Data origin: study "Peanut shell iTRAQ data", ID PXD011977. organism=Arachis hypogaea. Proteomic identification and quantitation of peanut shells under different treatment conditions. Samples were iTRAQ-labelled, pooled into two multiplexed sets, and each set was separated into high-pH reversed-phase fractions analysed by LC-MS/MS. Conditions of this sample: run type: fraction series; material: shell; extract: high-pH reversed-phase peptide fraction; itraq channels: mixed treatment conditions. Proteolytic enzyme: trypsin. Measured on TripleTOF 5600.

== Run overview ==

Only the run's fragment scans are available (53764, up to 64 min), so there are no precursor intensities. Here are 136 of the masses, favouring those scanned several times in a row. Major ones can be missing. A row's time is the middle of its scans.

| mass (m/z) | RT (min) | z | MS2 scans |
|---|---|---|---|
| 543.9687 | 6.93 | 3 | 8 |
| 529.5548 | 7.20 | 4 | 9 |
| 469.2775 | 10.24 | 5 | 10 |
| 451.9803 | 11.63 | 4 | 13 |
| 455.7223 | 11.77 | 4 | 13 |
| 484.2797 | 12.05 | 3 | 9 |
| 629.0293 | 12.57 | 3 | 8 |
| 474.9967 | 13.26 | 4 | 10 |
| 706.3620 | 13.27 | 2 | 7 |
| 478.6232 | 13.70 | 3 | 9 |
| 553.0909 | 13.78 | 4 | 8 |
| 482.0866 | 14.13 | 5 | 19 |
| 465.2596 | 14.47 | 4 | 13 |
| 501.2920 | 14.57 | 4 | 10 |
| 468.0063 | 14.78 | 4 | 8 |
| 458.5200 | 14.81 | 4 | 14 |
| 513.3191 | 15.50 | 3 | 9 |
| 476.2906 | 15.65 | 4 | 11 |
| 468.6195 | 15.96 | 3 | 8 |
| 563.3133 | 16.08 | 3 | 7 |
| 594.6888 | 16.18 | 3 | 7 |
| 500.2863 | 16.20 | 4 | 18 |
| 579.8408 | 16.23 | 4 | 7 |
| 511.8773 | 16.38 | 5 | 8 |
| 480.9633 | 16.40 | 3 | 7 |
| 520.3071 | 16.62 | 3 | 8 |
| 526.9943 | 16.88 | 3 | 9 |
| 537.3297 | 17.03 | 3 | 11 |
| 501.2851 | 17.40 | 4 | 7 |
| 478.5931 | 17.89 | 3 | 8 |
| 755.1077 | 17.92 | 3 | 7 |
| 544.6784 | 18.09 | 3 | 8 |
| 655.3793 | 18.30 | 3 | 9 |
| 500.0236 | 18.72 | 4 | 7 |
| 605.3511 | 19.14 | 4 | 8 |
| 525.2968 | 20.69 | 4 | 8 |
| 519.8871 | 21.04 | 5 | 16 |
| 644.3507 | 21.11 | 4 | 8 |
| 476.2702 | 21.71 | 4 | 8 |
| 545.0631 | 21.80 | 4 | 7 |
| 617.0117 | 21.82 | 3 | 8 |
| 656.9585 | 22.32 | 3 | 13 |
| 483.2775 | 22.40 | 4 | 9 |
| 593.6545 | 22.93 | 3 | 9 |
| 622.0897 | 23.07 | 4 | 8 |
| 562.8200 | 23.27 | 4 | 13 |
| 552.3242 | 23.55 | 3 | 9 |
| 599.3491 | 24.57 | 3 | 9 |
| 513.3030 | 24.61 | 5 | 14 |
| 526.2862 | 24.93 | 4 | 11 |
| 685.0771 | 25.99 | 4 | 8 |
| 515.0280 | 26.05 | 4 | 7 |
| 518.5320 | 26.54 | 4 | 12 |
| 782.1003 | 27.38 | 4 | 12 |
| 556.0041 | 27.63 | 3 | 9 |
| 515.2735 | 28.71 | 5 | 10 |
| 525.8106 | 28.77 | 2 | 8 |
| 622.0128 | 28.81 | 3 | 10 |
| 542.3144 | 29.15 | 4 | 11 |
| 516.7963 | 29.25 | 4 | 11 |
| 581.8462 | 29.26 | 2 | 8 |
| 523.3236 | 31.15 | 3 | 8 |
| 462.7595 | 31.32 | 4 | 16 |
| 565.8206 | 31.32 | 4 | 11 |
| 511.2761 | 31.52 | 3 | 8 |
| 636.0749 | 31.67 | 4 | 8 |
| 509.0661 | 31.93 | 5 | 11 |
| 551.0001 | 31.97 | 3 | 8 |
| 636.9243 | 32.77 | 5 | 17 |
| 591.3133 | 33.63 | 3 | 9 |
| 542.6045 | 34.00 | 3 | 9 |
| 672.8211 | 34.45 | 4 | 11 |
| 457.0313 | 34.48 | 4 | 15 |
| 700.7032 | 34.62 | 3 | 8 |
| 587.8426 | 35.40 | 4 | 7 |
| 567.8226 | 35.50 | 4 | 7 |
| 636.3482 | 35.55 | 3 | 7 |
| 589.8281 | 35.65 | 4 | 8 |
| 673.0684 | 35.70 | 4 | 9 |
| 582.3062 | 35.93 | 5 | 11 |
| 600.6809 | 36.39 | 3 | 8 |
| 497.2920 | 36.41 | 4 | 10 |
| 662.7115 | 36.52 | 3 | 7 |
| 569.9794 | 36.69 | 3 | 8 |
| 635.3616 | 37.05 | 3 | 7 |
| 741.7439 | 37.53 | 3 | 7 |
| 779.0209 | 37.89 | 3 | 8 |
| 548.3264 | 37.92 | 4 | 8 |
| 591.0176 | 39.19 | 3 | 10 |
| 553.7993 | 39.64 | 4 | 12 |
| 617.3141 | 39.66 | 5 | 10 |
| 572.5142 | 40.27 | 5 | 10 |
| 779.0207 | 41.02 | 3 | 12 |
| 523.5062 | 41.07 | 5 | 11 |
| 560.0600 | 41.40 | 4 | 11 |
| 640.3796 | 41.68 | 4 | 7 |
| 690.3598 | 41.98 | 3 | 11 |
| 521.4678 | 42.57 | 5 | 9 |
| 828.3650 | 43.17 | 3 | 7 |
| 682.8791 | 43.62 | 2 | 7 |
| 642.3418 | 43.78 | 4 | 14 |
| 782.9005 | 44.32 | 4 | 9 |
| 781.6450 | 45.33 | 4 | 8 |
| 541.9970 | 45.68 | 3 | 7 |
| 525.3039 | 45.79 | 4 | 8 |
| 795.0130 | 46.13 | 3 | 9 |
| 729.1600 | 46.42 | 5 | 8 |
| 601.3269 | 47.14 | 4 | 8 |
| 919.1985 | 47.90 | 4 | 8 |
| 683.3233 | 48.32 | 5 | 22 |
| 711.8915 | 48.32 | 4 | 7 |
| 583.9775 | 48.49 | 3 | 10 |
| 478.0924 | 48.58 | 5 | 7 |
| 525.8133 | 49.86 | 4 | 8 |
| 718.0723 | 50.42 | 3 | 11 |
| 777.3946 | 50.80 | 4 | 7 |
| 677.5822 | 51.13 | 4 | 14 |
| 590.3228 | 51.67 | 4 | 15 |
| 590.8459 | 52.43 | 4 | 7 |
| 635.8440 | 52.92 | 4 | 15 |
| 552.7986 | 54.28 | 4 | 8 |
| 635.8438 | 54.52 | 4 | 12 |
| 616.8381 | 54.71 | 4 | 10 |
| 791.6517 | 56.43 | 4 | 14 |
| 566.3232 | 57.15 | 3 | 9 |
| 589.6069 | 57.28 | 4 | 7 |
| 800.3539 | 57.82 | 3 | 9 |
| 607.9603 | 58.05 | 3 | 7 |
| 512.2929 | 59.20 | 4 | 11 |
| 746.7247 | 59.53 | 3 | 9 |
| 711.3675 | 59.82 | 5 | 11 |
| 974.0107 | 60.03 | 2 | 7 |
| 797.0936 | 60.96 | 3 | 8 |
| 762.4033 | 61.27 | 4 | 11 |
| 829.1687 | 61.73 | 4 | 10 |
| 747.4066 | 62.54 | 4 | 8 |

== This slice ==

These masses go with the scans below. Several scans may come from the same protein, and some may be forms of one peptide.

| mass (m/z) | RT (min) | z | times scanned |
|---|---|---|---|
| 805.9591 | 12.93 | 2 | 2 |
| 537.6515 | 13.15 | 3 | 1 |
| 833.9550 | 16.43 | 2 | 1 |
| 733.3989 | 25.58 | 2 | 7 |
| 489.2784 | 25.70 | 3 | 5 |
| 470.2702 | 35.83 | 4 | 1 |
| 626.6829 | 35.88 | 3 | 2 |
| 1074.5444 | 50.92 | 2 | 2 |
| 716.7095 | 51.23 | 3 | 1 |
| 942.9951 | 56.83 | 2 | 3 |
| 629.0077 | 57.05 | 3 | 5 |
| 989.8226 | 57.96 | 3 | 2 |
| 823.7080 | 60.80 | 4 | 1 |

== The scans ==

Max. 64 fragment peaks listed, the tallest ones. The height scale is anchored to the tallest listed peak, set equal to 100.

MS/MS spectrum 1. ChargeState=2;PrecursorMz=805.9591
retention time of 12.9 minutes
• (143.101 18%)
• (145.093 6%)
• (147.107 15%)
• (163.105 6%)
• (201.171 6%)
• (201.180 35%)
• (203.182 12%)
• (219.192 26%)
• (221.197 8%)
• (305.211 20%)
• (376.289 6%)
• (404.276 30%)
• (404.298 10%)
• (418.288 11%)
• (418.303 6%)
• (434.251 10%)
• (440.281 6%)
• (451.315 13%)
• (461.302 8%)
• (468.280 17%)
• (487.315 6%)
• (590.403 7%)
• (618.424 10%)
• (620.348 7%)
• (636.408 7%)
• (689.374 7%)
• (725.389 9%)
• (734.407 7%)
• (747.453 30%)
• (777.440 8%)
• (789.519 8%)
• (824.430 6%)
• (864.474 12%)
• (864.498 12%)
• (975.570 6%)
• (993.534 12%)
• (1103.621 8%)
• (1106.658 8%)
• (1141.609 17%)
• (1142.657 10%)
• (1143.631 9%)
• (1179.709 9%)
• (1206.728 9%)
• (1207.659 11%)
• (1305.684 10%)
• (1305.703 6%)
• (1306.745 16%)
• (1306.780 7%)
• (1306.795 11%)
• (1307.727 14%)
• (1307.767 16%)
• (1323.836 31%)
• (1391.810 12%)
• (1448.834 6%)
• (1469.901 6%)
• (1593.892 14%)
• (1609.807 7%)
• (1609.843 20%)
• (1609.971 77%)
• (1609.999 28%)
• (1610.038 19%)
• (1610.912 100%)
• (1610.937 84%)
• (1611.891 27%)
What it could be:
* (itraq8)-VTIEPMQGK(itraq8) | 90%
Source protein: Vacuolar protein sorting-associated protein (Ahy_A09g046349, A0A445BPN8)
Labelled peaks: 305.211 is intact tag | 376.289 is a1 | 404.276 is b1 | 451.315 is y1 | 487.315 is b2-H2O | 618.424 is b3 | 636.408 is y3 | 747.453 is b4 | 864.498 is y5 | 993.534 is y6 | 1103.621 is b7 | 1207.659 is y8 | 1610.937 is precursor

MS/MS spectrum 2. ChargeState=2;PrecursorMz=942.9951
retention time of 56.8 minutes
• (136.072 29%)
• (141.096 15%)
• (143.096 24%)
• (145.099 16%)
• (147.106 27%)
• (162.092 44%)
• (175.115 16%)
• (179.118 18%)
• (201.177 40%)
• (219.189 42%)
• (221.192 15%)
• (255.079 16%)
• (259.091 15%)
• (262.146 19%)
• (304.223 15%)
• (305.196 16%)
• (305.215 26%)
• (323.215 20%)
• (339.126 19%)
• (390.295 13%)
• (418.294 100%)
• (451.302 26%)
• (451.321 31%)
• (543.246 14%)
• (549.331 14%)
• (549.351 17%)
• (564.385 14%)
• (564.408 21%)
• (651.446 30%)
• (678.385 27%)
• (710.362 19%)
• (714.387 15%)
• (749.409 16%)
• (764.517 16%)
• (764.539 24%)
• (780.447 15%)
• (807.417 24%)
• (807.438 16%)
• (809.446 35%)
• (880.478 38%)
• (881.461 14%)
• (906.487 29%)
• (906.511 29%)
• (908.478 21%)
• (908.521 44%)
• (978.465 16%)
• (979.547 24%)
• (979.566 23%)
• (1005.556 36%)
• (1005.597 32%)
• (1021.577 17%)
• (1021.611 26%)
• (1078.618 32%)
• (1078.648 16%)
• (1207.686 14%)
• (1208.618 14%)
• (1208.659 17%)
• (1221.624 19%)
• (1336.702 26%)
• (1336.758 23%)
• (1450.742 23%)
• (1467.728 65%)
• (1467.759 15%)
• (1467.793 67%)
What it could be:
* (itraq8)-LMEEVVPFFQSVR | 99%
Source protein: UDP-arabinopyranose mutase (Ahy_A04g018072, A0A445DCU5)
Labelled peaks: 390.295 is a1 | 418.294 is b1 | 549.331 is b2 | 678.385 is b3 | 807.417 is b4 | 880.478 is y7 | 906.487 is b5 | 979.547 is y8 | 1005.556 is b6 | 1078.618 is y9 | 1336.702 is y11 | 1467.728 is y12

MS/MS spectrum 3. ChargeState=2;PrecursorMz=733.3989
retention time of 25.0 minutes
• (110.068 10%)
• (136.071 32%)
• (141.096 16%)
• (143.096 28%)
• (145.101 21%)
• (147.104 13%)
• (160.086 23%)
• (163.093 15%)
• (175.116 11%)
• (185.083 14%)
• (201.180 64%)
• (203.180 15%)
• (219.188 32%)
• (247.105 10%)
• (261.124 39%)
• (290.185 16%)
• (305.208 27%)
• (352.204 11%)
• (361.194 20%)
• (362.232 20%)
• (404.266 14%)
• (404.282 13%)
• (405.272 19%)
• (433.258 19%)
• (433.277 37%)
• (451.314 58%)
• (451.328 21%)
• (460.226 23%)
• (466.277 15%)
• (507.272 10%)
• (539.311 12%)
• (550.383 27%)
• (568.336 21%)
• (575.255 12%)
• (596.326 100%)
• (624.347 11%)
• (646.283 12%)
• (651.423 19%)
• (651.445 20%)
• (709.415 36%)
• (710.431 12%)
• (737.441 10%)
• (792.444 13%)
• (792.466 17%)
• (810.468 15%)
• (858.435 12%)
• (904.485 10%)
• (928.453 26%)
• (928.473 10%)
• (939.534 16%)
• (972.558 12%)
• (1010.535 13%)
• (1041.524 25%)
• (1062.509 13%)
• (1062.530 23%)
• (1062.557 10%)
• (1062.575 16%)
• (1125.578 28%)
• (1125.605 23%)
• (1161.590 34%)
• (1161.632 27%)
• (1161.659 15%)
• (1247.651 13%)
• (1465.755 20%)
What it could be:
* (itraq8)-VGFFSTGPPPR | 90%
Source protein: Aminomethyltransferase (Ahy_B04g069470, A0A444ZCQ0)
Labelled peaks: 175.116 is y1 | 352.204 is y3-NH3 | 404.282 is b1 | 466.277 is y4 | 624.347 is y6 | 737.441 is b4-H2O | 858.435 is y8 | 1062.530 is y10

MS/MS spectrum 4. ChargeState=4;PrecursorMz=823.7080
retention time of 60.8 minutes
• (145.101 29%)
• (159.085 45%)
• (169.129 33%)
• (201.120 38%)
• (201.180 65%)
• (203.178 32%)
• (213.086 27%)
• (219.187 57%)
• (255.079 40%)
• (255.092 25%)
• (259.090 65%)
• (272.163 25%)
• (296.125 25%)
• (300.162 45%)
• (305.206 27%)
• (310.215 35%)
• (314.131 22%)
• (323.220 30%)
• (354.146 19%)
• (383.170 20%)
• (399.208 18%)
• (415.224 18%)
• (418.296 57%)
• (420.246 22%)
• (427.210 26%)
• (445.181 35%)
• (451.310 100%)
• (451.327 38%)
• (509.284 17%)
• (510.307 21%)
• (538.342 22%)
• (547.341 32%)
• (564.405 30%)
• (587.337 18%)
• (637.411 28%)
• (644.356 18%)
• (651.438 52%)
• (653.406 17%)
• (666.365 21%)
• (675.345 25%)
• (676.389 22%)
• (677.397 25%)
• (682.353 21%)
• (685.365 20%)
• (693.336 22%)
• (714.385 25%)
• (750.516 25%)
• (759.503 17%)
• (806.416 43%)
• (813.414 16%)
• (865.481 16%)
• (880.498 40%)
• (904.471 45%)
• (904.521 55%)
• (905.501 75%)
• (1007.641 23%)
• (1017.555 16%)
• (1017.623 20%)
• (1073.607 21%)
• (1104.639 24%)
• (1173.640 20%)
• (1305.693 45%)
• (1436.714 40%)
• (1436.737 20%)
What it could be:
* (itraq8)-LEELDLSSNMLPVLPDTIGSLVSLK(itraq8) | 90%
Source protein: Disease resistance R13L4/SHOC-2-like LRR domain-containing protein (Ahy_Scaffold1g107237, A0A444WV47)
Labelled peaks: 272.163 is int(TIG) | 310.215 is int(LPV) | 418.296 is b1 | 451.310 is y1 | 547.341 is b2 | 564.405 is y2 | 651.438 is y3 | 676.389 is b3 | 750.516 is y4 | 1007.641 is y7 | 1173.640 is b8-H2O | 1305.693 is b9 | 1436.714 is b10

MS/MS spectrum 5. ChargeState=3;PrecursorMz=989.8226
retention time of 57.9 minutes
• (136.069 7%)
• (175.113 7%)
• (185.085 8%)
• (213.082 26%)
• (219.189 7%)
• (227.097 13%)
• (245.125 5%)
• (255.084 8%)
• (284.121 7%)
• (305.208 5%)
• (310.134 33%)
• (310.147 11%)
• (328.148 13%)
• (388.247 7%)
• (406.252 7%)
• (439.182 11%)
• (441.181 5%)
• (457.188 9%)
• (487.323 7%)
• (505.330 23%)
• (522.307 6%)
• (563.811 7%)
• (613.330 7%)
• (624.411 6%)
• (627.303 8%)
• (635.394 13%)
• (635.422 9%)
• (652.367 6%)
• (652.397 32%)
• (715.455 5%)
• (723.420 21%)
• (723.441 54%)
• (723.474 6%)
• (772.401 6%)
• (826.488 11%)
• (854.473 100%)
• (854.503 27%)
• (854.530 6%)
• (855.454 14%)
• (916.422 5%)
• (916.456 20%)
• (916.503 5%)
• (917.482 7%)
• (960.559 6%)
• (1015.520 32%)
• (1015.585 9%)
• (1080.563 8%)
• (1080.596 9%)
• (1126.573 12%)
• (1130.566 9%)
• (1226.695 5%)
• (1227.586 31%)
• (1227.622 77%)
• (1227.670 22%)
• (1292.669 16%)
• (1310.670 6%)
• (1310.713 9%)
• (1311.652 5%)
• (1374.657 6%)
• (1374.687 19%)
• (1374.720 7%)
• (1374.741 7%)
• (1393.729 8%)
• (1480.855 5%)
What it could be:
* (itraq8)-TVFAMPETELGLFPDVGSSYFLSR | 99%
Source protein: 3-hydroxyisobutyryl-CoA hydrolase (Ahy_A09g045894, A0A445BND1)
Labelled peaks: 245.125 is y2-NH3 | 328.148 is int(PET) | 487.323 is b2-H2O | 505.330 is b2 | 522.307 is y4 | 624.411 is a3 | 627.303 is int(PETELG) | 652.397 is b3 | 723.441 is b4 | 772.401 is y6 | 854.473 is b5 | 916.456 is y8 | 1015.520 is y9 | 1080.563 is b7 | 1130.566 is y10 | 1227.586 is y11 | 1292.669 is b9-H2O | 1310.670 is b9 | 1374.657 is y12

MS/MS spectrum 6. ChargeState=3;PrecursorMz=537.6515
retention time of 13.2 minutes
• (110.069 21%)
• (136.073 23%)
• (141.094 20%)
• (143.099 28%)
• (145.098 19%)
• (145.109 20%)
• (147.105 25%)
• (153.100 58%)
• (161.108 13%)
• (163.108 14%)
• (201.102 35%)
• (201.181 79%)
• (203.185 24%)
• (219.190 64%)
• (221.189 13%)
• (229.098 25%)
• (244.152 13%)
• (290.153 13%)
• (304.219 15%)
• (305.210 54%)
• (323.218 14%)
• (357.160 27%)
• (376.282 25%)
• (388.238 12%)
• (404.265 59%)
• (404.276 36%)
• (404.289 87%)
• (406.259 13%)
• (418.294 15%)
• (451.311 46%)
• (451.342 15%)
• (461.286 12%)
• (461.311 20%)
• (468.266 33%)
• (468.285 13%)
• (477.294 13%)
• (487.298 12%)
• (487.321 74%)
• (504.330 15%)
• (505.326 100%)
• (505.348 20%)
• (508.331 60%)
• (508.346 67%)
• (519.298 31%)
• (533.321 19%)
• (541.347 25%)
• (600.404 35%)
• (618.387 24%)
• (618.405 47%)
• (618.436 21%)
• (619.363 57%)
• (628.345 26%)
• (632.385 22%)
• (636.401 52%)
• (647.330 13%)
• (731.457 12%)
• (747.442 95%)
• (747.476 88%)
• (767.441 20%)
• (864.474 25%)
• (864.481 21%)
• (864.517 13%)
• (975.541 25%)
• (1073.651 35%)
Same neutral mass as scan 1, at another charge and at about the same time. Recurring here: scan 1's b1, b4, y1, y3 and y5.
What it could be:
* (itraq8)-VTIEPMQGK(itraq8) | 99%
Source protein: Vacuolar protein sorting-associated protein (Ahy_A09g046349, A0A445BPN8)
Labelled peaks: 305.210 is intact tag | 376.282 is a1 | 404.276 is b1 | 451.311 is y1 | 487.321 is b2-H2O | 505.326 is b2 | 508.346 is y2 | 600.404 is b3-H2O | 618.405 is b3 | 619.363 is y3-NH3 | 636.401 is y3 | 747.442 is b4 | 767.441 is y4 | 864.481 is y5 | 975.541 is b6

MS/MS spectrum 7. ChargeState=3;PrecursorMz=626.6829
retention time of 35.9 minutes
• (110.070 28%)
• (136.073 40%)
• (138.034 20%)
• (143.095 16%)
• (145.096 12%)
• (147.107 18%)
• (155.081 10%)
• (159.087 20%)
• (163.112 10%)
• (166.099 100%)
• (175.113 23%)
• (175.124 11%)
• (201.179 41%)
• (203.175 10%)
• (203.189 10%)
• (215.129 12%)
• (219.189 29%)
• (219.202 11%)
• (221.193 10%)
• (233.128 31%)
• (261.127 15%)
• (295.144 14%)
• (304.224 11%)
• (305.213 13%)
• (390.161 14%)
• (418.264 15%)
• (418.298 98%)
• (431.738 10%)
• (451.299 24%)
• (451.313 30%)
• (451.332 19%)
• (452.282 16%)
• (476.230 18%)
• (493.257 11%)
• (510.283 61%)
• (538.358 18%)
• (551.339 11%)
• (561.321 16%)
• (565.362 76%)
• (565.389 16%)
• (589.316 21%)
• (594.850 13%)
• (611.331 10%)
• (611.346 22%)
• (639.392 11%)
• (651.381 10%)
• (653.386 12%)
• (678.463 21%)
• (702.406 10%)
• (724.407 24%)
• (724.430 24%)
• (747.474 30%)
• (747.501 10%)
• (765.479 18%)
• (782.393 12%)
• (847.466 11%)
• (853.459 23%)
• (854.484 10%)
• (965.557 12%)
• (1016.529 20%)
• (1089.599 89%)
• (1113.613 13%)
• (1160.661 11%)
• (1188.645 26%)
What it could be:
* (itraq8)-LFLSPYELTPTHR | 99%
Source protein: Vacuolar protein sorting-associated protein (Ahy_A09g046349, A0A445BPN8)
Labelled peaks: 110.070 is H immonium | 305.213 is intact tag | 418.298 is b1 | 493.257 is y4-NH3 | 510.283 is y4 | 565.362 is b2 | 611.331 is y5 | 678.463 is b3 | 724.407 is y6 | 747.474 is b4-H2O | 765.479 is b4 | 853.459 is y7 | 1016.529 is y8

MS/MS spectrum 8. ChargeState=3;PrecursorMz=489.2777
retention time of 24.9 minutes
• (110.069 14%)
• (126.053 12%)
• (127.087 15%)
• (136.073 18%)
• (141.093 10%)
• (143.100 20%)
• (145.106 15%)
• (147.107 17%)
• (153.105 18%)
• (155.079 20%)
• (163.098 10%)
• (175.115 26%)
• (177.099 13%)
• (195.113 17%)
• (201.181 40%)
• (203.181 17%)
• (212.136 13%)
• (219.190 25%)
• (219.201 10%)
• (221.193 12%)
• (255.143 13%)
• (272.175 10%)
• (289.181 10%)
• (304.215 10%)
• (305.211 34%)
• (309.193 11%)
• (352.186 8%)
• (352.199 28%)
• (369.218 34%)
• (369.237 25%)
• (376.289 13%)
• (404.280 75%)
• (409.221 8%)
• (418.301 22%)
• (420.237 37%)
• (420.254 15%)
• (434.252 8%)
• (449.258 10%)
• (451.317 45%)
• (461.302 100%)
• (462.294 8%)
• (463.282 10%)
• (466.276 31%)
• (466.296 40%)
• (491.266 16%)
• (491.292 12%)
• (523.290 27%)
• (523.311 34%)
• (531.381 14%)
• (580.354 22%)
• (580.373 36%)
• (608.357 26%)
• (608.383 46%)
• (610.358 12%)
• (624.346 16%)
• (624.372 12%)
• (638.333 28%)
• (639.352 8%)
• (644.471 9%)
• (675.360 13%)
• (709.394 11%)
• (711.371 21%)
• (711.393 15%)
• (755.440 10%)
Same neutral mass as scan 3, in a different charge state and at about the same time. Recurring here: that scan's b1, y4 and y6.
What it could be:
* (itraq8)-VGFFSTGPPPR | 99%
Source protein: Aminomethyltransferase (Ahy_B04g069470, A0A444ZCQ0)
Labelled peaks: 255.143 is y2-NH3 | 272.175 is y2 | 305.211 is intact tag | 352.199 is y3-NH3 | 369.218 is y3 | 376.289 is a1 | 404.280 is b1 | 449.258 is y4-NH3 | 461.302 is b2 | 466.276 is y4 | 523.290 is y5 | 580.373 is a3 | 624.346 is y6 | 711.371 is y7 | 755.440 is b4

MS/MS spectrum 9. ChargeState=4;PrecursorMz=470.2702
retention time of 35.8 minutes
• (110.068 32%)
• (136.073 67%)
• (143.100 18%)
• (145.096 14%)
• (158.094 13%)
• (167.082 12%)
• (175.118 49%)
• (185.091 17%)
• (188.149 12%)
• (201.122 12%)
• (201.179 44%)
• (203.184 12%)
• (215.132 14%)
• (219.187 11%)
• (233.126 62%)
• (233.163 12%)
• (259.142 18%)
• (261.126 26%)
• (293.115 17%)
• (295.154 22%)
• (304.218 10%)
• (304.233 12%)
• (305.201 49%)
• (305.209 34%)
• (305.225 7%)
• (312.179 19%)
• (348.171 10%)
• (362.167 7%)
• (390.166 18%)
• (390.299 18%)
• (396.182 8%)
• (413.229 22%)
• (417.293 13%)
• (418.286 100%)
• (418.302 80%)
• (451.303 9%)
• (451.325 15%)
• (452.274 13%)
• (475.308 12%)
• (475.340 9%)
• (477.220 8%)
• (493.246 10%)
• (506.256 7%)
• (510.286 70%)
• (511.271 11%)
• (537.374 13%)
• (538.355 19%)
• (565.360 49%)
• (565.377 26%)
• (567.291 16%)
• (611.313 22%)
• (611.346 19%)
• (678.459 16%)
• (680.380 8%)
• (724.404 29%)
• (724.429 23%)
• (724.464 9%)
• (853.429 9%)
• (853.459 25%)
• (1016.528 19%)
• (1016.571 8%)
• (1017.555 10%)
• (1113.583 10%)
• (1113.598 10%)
Same neutral mass as scan 7, in a different charge state and at about the same time. The peaks in common include that scan's b1, b2, b3, y4, y6, y7 and y8.
What it could be:
* (itraq8)-LFLSPYELTPTHR | 99%
Source protein: Vacuolar protein sorting-associated protein (Ahy_A09g046349, A0A445BPN8)
Labelled peaks: 136.073 is Y immonium | 158.094 is y1-NH3 | 175.118 is y1 | 295.154 is y2-NH3 | 312.179 is y2 | 390.166 is int(PYE) | 390.299 is a1 | 413.229 is y3 | 418.302 is b1 | 493.246 is y4-NH3 | 510.286 is y4 | 537.374 is a2 | 565.360 is b2 | 678.459 is b3 | 724.404 is y6 | 853.459 is y7 | 1016.528 is y8 | 1113.583 is y9

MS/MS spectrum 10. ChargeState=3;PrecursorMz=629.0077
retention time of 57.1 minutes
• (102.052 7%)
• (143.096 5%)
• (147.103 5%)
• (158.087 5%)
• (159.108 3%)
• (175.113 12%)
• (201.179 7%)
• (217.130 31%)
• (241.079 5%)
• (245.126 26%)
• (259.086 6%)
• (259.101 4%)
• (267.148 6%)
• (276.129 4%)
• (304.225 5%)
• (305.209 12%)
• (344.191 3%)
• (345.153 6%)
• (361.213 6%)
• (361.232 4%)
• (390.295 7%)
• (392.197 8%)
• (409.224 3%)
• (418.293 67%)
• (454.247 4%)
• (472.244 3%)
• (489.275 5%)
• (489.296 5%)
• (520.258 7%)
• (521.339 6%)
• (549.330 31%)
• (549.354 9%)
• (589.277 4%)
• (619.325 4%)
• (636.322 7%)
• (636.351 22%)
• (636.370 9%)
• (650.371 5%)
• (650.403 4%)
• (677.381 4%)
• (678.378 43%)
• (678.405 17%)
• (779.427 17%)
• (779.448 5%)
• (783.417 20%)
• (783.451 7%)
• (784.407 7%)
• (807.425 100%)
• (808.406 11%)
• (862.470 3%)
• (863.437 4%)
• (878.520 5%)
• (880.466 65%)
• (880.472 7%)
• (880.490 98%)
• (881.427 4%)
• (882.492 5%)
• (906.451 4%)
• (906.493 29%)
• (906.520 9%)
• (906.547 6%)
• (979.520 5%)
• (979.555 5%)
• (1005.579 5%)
Same neutral mass as scan 2, in a different charge state and at about the same time. Recurring here: that scan's b1, b2, b3, b4, b5, b6 and y7.
What it could be:
* (itraq8)-LMEEVVPFFQSVR | 99%
Source protein: UDP-arabinopyranose mutase (Ahy_A04g018072, A0A445DCU5)
Labelled peaks: 245.126 is int(PF) | 344.191 is y3-NH3 | 361.213 is y3 | 390.295 is a1 | 392.197 is int(PFF) | 418.293 is b1 | 472.244 is y4-NH3 | 489.275 is y4 | 520.258 is int(PFFQ) | 521.339 is a2 | 549.330 is b2 | 619.325 is y5-NH3 | 636.351 is y5 | 678.378 is b3 | 779.427 is a4 | 783.417 is y6 | 807.425 is b4 | 862.470 is y7-H2O | 863.437 is y7-NH3 | 880.466 is y7 | 906.493 is b5 | 979.520 is y8 | 1005.579 is b6

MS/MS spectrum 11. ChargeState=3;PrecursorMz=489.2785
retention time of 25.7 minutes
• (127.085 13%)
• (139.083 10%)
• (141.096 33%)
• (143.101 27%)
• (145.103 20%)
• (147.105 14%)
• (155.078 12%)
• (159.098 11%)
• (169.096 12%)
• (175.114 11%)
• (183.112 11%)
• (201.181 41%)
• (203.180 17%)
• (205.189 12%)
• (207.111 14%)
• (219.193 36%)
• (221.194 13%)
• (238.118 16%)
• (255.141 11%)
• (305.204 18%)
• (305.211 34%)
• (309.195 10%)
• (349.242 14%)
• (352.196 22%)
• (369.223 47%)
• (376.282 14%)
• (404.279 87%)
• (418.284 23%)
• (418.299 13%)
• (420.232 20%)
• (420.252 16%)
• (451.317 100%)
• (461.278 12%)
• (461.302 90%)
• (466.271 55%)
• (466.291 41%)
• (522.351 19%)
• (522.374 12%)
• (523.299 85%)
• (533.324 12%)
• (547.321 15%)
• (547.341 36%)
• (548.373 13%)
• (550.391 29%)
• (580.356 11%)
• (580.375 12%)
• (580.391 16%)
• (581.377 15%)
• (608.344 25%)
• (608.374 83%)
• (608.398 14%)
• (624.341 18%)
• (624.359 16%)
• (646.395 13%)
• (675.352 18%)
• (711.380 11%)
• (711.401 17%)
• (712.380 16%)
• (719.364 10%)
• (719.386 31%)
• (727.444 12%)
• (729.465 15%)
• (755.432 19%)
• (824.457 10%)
Same precursor as scan 8. Recurring here: that scan's b1, b2, b4, y3, y4, y5, y6 and y7.
What it could be:
* (itraq8)-VGFFSTGPPPR | 99%
Source protein: Aminomethyltransferase (Ahy_B04g069470, A0A444ZCQ0)
Labelled peaks: 255.141 is y2-NH3 | 305.211 is intact tag | 352.196 is y3-NH3 | 369.223 is y3 | 376.282 is a1 | 404.279 is b1 | 461.302 is b2 | 466.271 is y4 | 523.299 is y5 | 580.375 is a3 | 608.374 is b3 | 624.341 is y6 | 711.380 is y7 | 727.444 is a4 | 755.432 is b4 | 824.457 is b5-H2O

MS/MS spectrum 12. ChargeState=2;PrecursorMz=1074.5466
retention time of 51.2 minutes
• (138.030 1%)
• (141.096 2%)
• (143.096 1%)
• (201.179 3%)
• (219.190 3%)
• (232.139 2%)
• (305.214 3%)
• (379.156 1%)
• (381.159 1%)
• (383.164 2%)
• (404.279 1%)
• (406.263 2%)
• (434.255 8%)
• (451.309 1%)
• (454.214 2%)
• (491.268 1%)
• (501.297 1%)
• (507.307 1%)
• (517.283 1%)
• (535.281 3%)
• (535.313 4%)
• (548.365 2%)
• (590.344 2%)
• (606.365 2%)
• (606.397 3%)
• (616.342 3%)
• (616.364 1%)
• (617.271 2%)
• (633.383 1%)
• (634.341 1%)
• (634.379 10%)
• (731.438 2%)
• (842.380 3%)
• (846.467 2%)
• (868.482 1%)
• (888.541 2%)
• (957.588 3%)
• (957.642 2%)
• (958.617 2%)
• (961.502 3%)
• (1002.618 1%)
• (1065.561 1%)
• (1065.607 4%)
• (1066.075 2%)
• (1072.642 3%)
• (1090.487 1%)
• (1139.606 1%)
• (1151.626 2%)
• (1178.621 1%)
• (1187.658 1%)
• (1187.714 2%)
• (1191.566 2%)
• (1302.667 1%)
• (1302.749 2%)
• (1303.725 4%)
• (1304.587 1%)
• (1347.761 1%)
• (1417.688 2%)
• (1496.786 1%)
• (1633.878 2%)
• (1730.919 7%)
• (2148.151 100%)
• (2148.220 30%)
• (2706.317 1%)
What it could be:
* (itraq8)-ETVPDDDDLLSSILVGR | 99%
Source protein: Sister chromatid cohesion 1 protein (Ahy_A04g017952, A0A445DCI0)
Labelled peaks: 232.139 is y2 | 305.214 is intact tag | 406.263 is a1 | 434.255 is b1 | 507.307 is a2 | 517.283 is b2-H2O | 535.313 is b2 | 606.365 is a3 | 616.364 is b3-H2O | 634.379 is b3 | 731.438 is b4 | 846.467 is b5 | 1065.561 is precursor-H2O++ | 1066.075 is precursor-NH3++ | 1072.642 is y10 | 1187.658 is y11 | 1302.667 is y12 | 1417.688 is b10 | 1496.786 is y14-H2O | 2148.151 is precursor

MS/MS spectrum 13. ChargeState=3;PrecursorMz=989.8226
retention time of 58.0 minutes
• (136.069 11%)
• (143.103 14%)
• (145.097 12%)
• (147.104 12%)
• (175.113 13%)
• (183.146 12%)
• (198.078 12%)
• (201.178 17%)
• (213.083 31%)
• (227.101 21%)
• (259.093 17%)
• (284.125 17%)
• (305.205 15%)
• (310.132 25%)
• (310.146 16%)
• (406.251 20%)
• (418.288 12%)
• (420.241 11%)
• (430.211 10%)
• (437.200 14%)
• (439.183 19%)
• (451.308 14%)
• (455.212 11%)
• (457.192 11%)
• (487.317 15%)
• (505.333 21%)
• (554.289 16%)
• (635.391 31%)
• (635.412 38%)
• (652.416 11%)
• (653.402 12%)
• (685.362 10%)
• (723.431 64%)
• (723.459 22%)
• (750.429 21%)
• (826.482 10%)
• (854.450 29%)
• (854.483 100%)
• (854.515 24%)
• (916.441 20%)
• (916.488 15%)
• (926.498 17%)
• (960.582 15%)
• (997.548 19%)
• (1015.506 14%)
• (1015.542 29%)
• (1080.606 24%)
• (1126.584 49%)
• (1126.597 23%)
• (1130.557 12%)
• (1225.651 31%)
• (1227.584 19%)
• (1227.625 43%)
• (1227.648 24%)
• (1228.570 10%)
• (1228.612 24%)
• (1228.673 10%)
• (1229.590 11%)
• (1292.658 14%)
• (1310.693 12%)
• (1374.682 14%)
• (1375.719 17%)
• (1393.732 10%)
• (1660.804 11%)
The same precursor as scan 5 and at about the same time. Recurring here: that scan's b2, b4, b5, y8, y9, y10, y11 and y12.
What it could be:
* (itraq8)-TVFAMPETELGLFPDVGSSYFLSR | 90%
Source protein: 3-hydroxyisobutyryl-CoA hydrolase (Ahy_A09g045894, A0A445BND1)
Labelled peaks: 406.251 is b1 | 430.211 is y7++ | 457.192 is int(PETE) | 487.317 is b2-H2O | 505.333 is b2 | 685.362 is y5 | 723.431 is b4 | 854.483 is b5 | 916.441 is y8 | 1015.506 is y9 | 1130.557 is y10 | 1227.584 is y11 | 1292.658 is b9-H2O | 1374.682 is y12

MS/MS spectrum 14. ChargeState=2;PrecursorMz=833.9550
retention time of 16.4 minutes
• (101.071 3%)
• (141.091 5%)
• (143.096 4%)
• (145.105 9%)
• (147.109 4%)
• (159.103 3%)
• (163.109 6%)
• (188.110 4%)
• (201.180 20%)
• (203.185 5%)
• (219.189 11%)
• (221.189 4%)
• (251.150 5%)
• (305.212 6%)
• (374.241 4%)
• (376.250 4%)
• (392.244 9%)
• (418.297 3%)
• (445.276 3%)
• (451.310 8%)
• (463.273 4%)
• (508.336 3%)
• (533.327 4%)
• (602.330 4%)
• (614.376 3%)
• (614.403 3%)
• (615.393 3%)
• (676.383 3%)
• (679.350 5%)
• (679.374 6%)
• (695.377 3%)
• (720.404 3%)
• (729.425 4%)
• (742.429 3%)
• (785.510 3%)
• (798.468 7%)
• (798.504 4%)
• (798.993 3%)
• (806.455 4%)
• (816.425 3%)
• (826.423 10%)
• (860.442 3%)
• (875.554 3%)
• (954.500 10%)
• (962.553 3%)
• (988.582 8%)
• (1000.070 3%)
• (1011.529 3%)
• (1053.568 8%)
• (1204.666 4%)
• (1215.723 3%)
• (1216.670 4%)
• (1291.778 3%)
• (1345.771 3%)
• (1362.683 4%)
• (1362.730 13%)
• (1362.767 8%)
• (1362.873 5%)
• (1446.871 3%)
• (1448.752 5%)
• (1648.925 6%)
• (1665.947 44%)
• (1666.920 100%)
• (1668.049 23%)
What it could be:
* (itraq8)-SATDFQVYK(itraq8) | 99%
Source protein: Vacuolar membrane protease (Ahy_B09g099045, A0A444XSU3)
Labelled peaks: 101.071 is Q immonium | 305.212 is intact tag | 392.244 is b1 | 445.276 is b2-H2O | 451.310 is y1 | 463.273 is b2 | 614.376 is y2 | 679.350 is b4 | 826.423 is b5 | 954.500 is b6 | 988.582 is y5 | 1053.568 is b7 | 1204.666 is y7 | 1666.920 is precursor

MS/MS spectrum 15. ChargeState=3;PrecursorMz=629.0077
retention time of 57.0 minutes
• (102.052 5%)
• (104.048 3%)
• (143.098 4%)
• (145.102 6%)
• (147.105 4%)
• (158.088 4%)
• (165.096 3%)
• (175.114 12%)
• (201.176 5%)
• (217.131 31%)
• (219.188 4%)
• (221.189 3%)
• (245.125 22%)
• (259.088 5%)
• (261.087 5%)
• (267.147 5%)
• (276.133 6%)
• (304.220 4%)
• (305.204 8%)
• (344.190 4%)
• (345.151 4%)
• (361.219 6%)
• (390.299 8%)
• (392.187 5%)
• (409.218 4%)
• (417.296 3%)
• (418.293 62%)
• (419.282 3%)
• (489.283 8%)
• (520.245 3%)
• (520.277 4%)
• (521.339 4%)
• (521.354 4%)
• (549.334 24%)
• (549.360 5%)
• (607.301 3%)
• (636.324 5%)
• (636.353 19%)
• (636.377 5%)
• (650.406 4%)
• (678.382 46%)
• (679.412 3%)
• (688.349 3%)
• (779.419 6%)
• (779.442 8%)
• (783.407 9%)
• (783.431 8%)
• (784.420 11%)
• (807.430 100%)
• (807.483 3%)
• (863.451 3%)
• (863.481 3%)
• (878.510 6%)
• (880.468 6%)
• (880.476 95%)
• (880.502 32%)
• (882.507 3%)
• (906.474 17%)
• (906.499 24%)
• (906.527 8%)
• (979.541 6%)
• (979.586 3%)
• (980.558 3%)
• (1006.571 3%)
Same precursor as scan 10 and at about the same time. The peaks in common include that scan's b4, b5, y3, y4, y5, y6, y7 and y8.
What it could be:
* (itraq8)-LMEEVVPFFQSVR | 99%
Source protein: UDP-arabinopyranose mutase (Ahy_A04g018072, A0A445DCU5)
Labelled peaks: 276.133 is int(FQ) | 344.190 is y3-NH3 | 361.219 is y3 | 390.299 is a1 | 418.293 is b1 | 489.283 is y4 | 521.339 is a2 | 549.334 is b2 | 636.353 is y5 | 678.382 is b3 | 783.407 is y6 | 807.430 is b4 | 863.451 is y7-NH3 | 880.468 is y7 | 906.499 is b5 | 979.541 is y8

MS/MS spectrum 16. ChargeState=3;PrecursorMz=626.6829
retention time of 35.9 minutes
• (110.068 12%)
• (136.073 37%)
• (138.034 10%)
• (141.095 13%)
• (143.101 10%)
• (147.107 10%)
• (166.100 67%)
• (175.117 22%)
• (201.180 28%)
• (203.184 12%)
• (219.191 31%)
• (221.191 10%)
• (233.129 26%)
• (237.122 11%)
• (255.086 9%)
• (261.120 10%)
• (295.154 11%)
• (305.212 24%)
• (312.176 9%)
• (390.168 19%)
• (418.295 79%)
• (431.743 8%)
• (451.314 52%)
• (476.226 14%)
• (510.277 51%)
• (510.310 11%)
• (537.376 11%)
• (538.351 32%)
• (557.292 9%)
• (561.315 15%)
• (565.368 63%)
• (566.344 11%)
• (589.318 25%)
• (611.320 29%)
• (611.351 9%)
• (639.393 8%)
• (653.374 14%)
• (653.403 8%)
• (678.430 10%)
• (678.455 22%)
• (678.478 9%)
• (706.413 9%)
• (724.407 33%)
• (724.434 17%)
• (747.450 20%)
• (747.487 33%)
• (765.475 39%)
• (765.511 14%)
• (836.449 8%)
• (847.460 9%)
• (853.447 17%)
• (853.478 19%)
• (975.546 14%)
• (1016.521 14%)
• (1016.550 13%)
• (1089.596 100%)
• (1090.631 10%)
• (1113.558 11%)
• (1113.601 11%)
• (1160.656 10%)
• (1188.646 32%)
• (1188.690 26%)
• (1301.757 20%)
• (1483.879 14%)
The same precursor as scan 7 and at about the same time. Shared peaks include scan 7's b2, b3, b4, y4, y5, y6, y7 and y8.
What it could be:
* (itraq8)-LFLSPYELTPTHR | 99%
Source protein: Vacuolar protein sorting-associated protein (Ahy_A09g046349, A0A445BPN8)
Labelled peaks: 136.073 is Y immonium | 175.117 is y1 | 295.154 is y2-NH3 | 305.212 is intact tag | 312.176 is y2 | 418.295 is b1 | 510.277 is y4 | 537.376 is a2 | 557.292 is y9++ | 565.368 is b2 | 611.320 is y5 | 678.455 is b3 | 706.413 is y6-H2O | 724.407 is y6 | 765.475 is b4 | 853.447 is y7 | 1016.521 is y8 | 1113.558 is y9

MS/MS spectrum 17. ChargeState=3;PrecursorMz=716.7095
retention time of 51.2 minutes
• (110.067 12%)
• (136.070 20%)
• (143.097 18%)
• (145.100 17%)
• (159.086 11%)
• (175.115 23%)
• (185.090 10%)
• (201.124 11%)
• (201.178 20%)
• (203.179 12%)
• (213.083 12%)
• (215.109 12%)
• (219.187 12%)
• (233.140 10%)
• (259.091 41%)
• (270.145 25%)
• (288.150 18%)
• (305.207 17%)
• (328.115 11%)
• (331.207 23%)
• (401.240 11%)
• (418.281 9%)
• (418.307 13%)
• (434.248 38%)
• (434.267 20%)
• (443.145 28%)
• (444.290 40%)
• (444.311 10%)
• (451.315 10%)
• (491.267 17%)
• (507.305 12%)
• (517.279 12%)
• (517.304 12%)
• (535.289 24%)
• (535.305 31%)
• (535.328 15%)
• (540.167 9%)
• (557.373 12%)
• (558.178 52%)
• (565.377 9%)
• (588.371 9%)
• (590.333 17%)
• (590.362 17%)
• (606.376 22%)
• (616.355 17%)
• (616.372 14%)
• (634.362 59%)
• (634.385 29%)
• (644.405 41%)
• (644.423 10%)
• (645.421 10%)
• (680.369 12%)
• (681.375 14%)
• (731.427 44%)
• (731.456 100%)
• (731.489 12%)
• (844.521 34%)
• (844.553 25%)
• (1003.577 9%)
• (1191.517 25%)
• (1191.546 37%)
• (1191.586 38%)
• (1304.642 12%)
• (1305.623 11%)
The same neutral mass as scan 12, in a different charge state and at about the same time. Shared peaks include scan 12's b1, b2 and b4.
What it could be:
* (itraq8)-ETVPDDDDLLSSILVGR | 99%
Source protein: Sister chromatid cohesion 1 protein (Ahy_A04g017952, A0A445DCI0)
Labelled peaks: 175.115 is y1 | 215.109 is y2-NH3 | 331.207 is y3 | 401.240 is int(LLSS) | 434.248 is b1 | 444.290 is y4 | 507.305 is a2 | 535.305 is b2 | 557.373 is y5 | 606.376 is a3 | 616.355 is b3-H2O | 634.362 is b3 | 644.405 is y6 | 731.427 is b4 | 844.521 is y8 | 1191.546 is b8

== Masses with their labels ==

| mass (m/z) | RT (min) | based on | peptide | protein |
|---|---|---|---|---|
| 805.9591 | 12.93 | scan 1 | (itraq8)-VTIEPMQGK(itraq8) | Vacuolar protein sorting-associated protein (A0A445BPN8) |
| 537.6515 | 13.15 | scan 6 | (itraq8)-VTIEPMQGK(itraq8) | Vacuolar protein sorting-associated protein (A0A445BPN8) |
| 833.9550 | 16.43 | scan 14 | (itraq8)-SATDFQVYK(itraq8) | Vacuolar membrane protease (A0A444XSU3) |
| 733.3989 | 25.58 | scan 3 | (itraq8)-VGFFSTGPPPR | Aminomethyltransferase (A0A444ZCQ0) |
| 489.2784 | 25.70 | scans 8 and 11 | (itraq8)-VGFFSTGPPPR | Aminomethyltransferase (A0A444ZCQ0) |
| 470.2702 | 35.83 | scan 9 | (itraq8)-LFLSPYELTPTHR | Vacuolar protein sorting-associated protein (A0A445BPN8) |
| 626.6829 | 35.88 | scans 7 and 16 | (itraq8)-LFLSPYELTPTHR | Vacuolar protein sorting-associated protein (A0A445BPN8) |
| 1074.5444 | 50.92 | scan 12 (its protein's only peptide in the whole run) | (itraq8)-ETVPDDDDLLSSILVGR | Sister chromatid cohesion 1 protein (A0A445DCI0) (rests on one peptide) |
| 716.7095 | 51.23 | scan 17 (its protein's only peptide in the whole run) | (itraq8)-ETVPDDDDLLSSILVGR | Sister chromatid cohesion 1 protein (A0A445DCI0) (rests on one peptide) |
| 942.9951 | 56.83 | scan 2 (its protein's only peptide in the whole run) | (itraq8)-LMEEVVPFFQSVR | UDP-arabinopyranose mutase (A0A445DCU5) (rests on one peptide) |
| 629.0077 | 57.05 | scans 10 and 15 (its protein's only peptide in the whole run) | (itraq8)-LMEEVVPFFQSVR | UDP-arabinopyranose mutase (A0A445DCU5) (rests on one peptide) |
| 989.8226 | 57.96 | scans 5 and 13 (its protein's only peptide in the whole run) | (itraq8)-TVFAMPETELGLFPDVGSSYFLSR | 3-hydroxyisobutyryl-CoA hydrolase (A0A445BND1) (rests on one peptide) |
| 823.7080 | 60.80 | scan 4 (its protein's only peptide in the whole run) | (itraq8)-LEELDLSSNMLPVLPDTIGSLVSLK(itraq8) | Disease resistance R13L4/SHOC-2-like LRR domain-containing protein (A0A444WV47) (rests on one peptide) |

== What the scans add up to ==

- Scans 1, 6, 7, 9 and 16: 2 peptides of Vacuolar protein sorting-associated protein (Ahy_A09g046349, A0A445BPN8). These scans cover residues 52-60 and 293-305 of its 344 residues.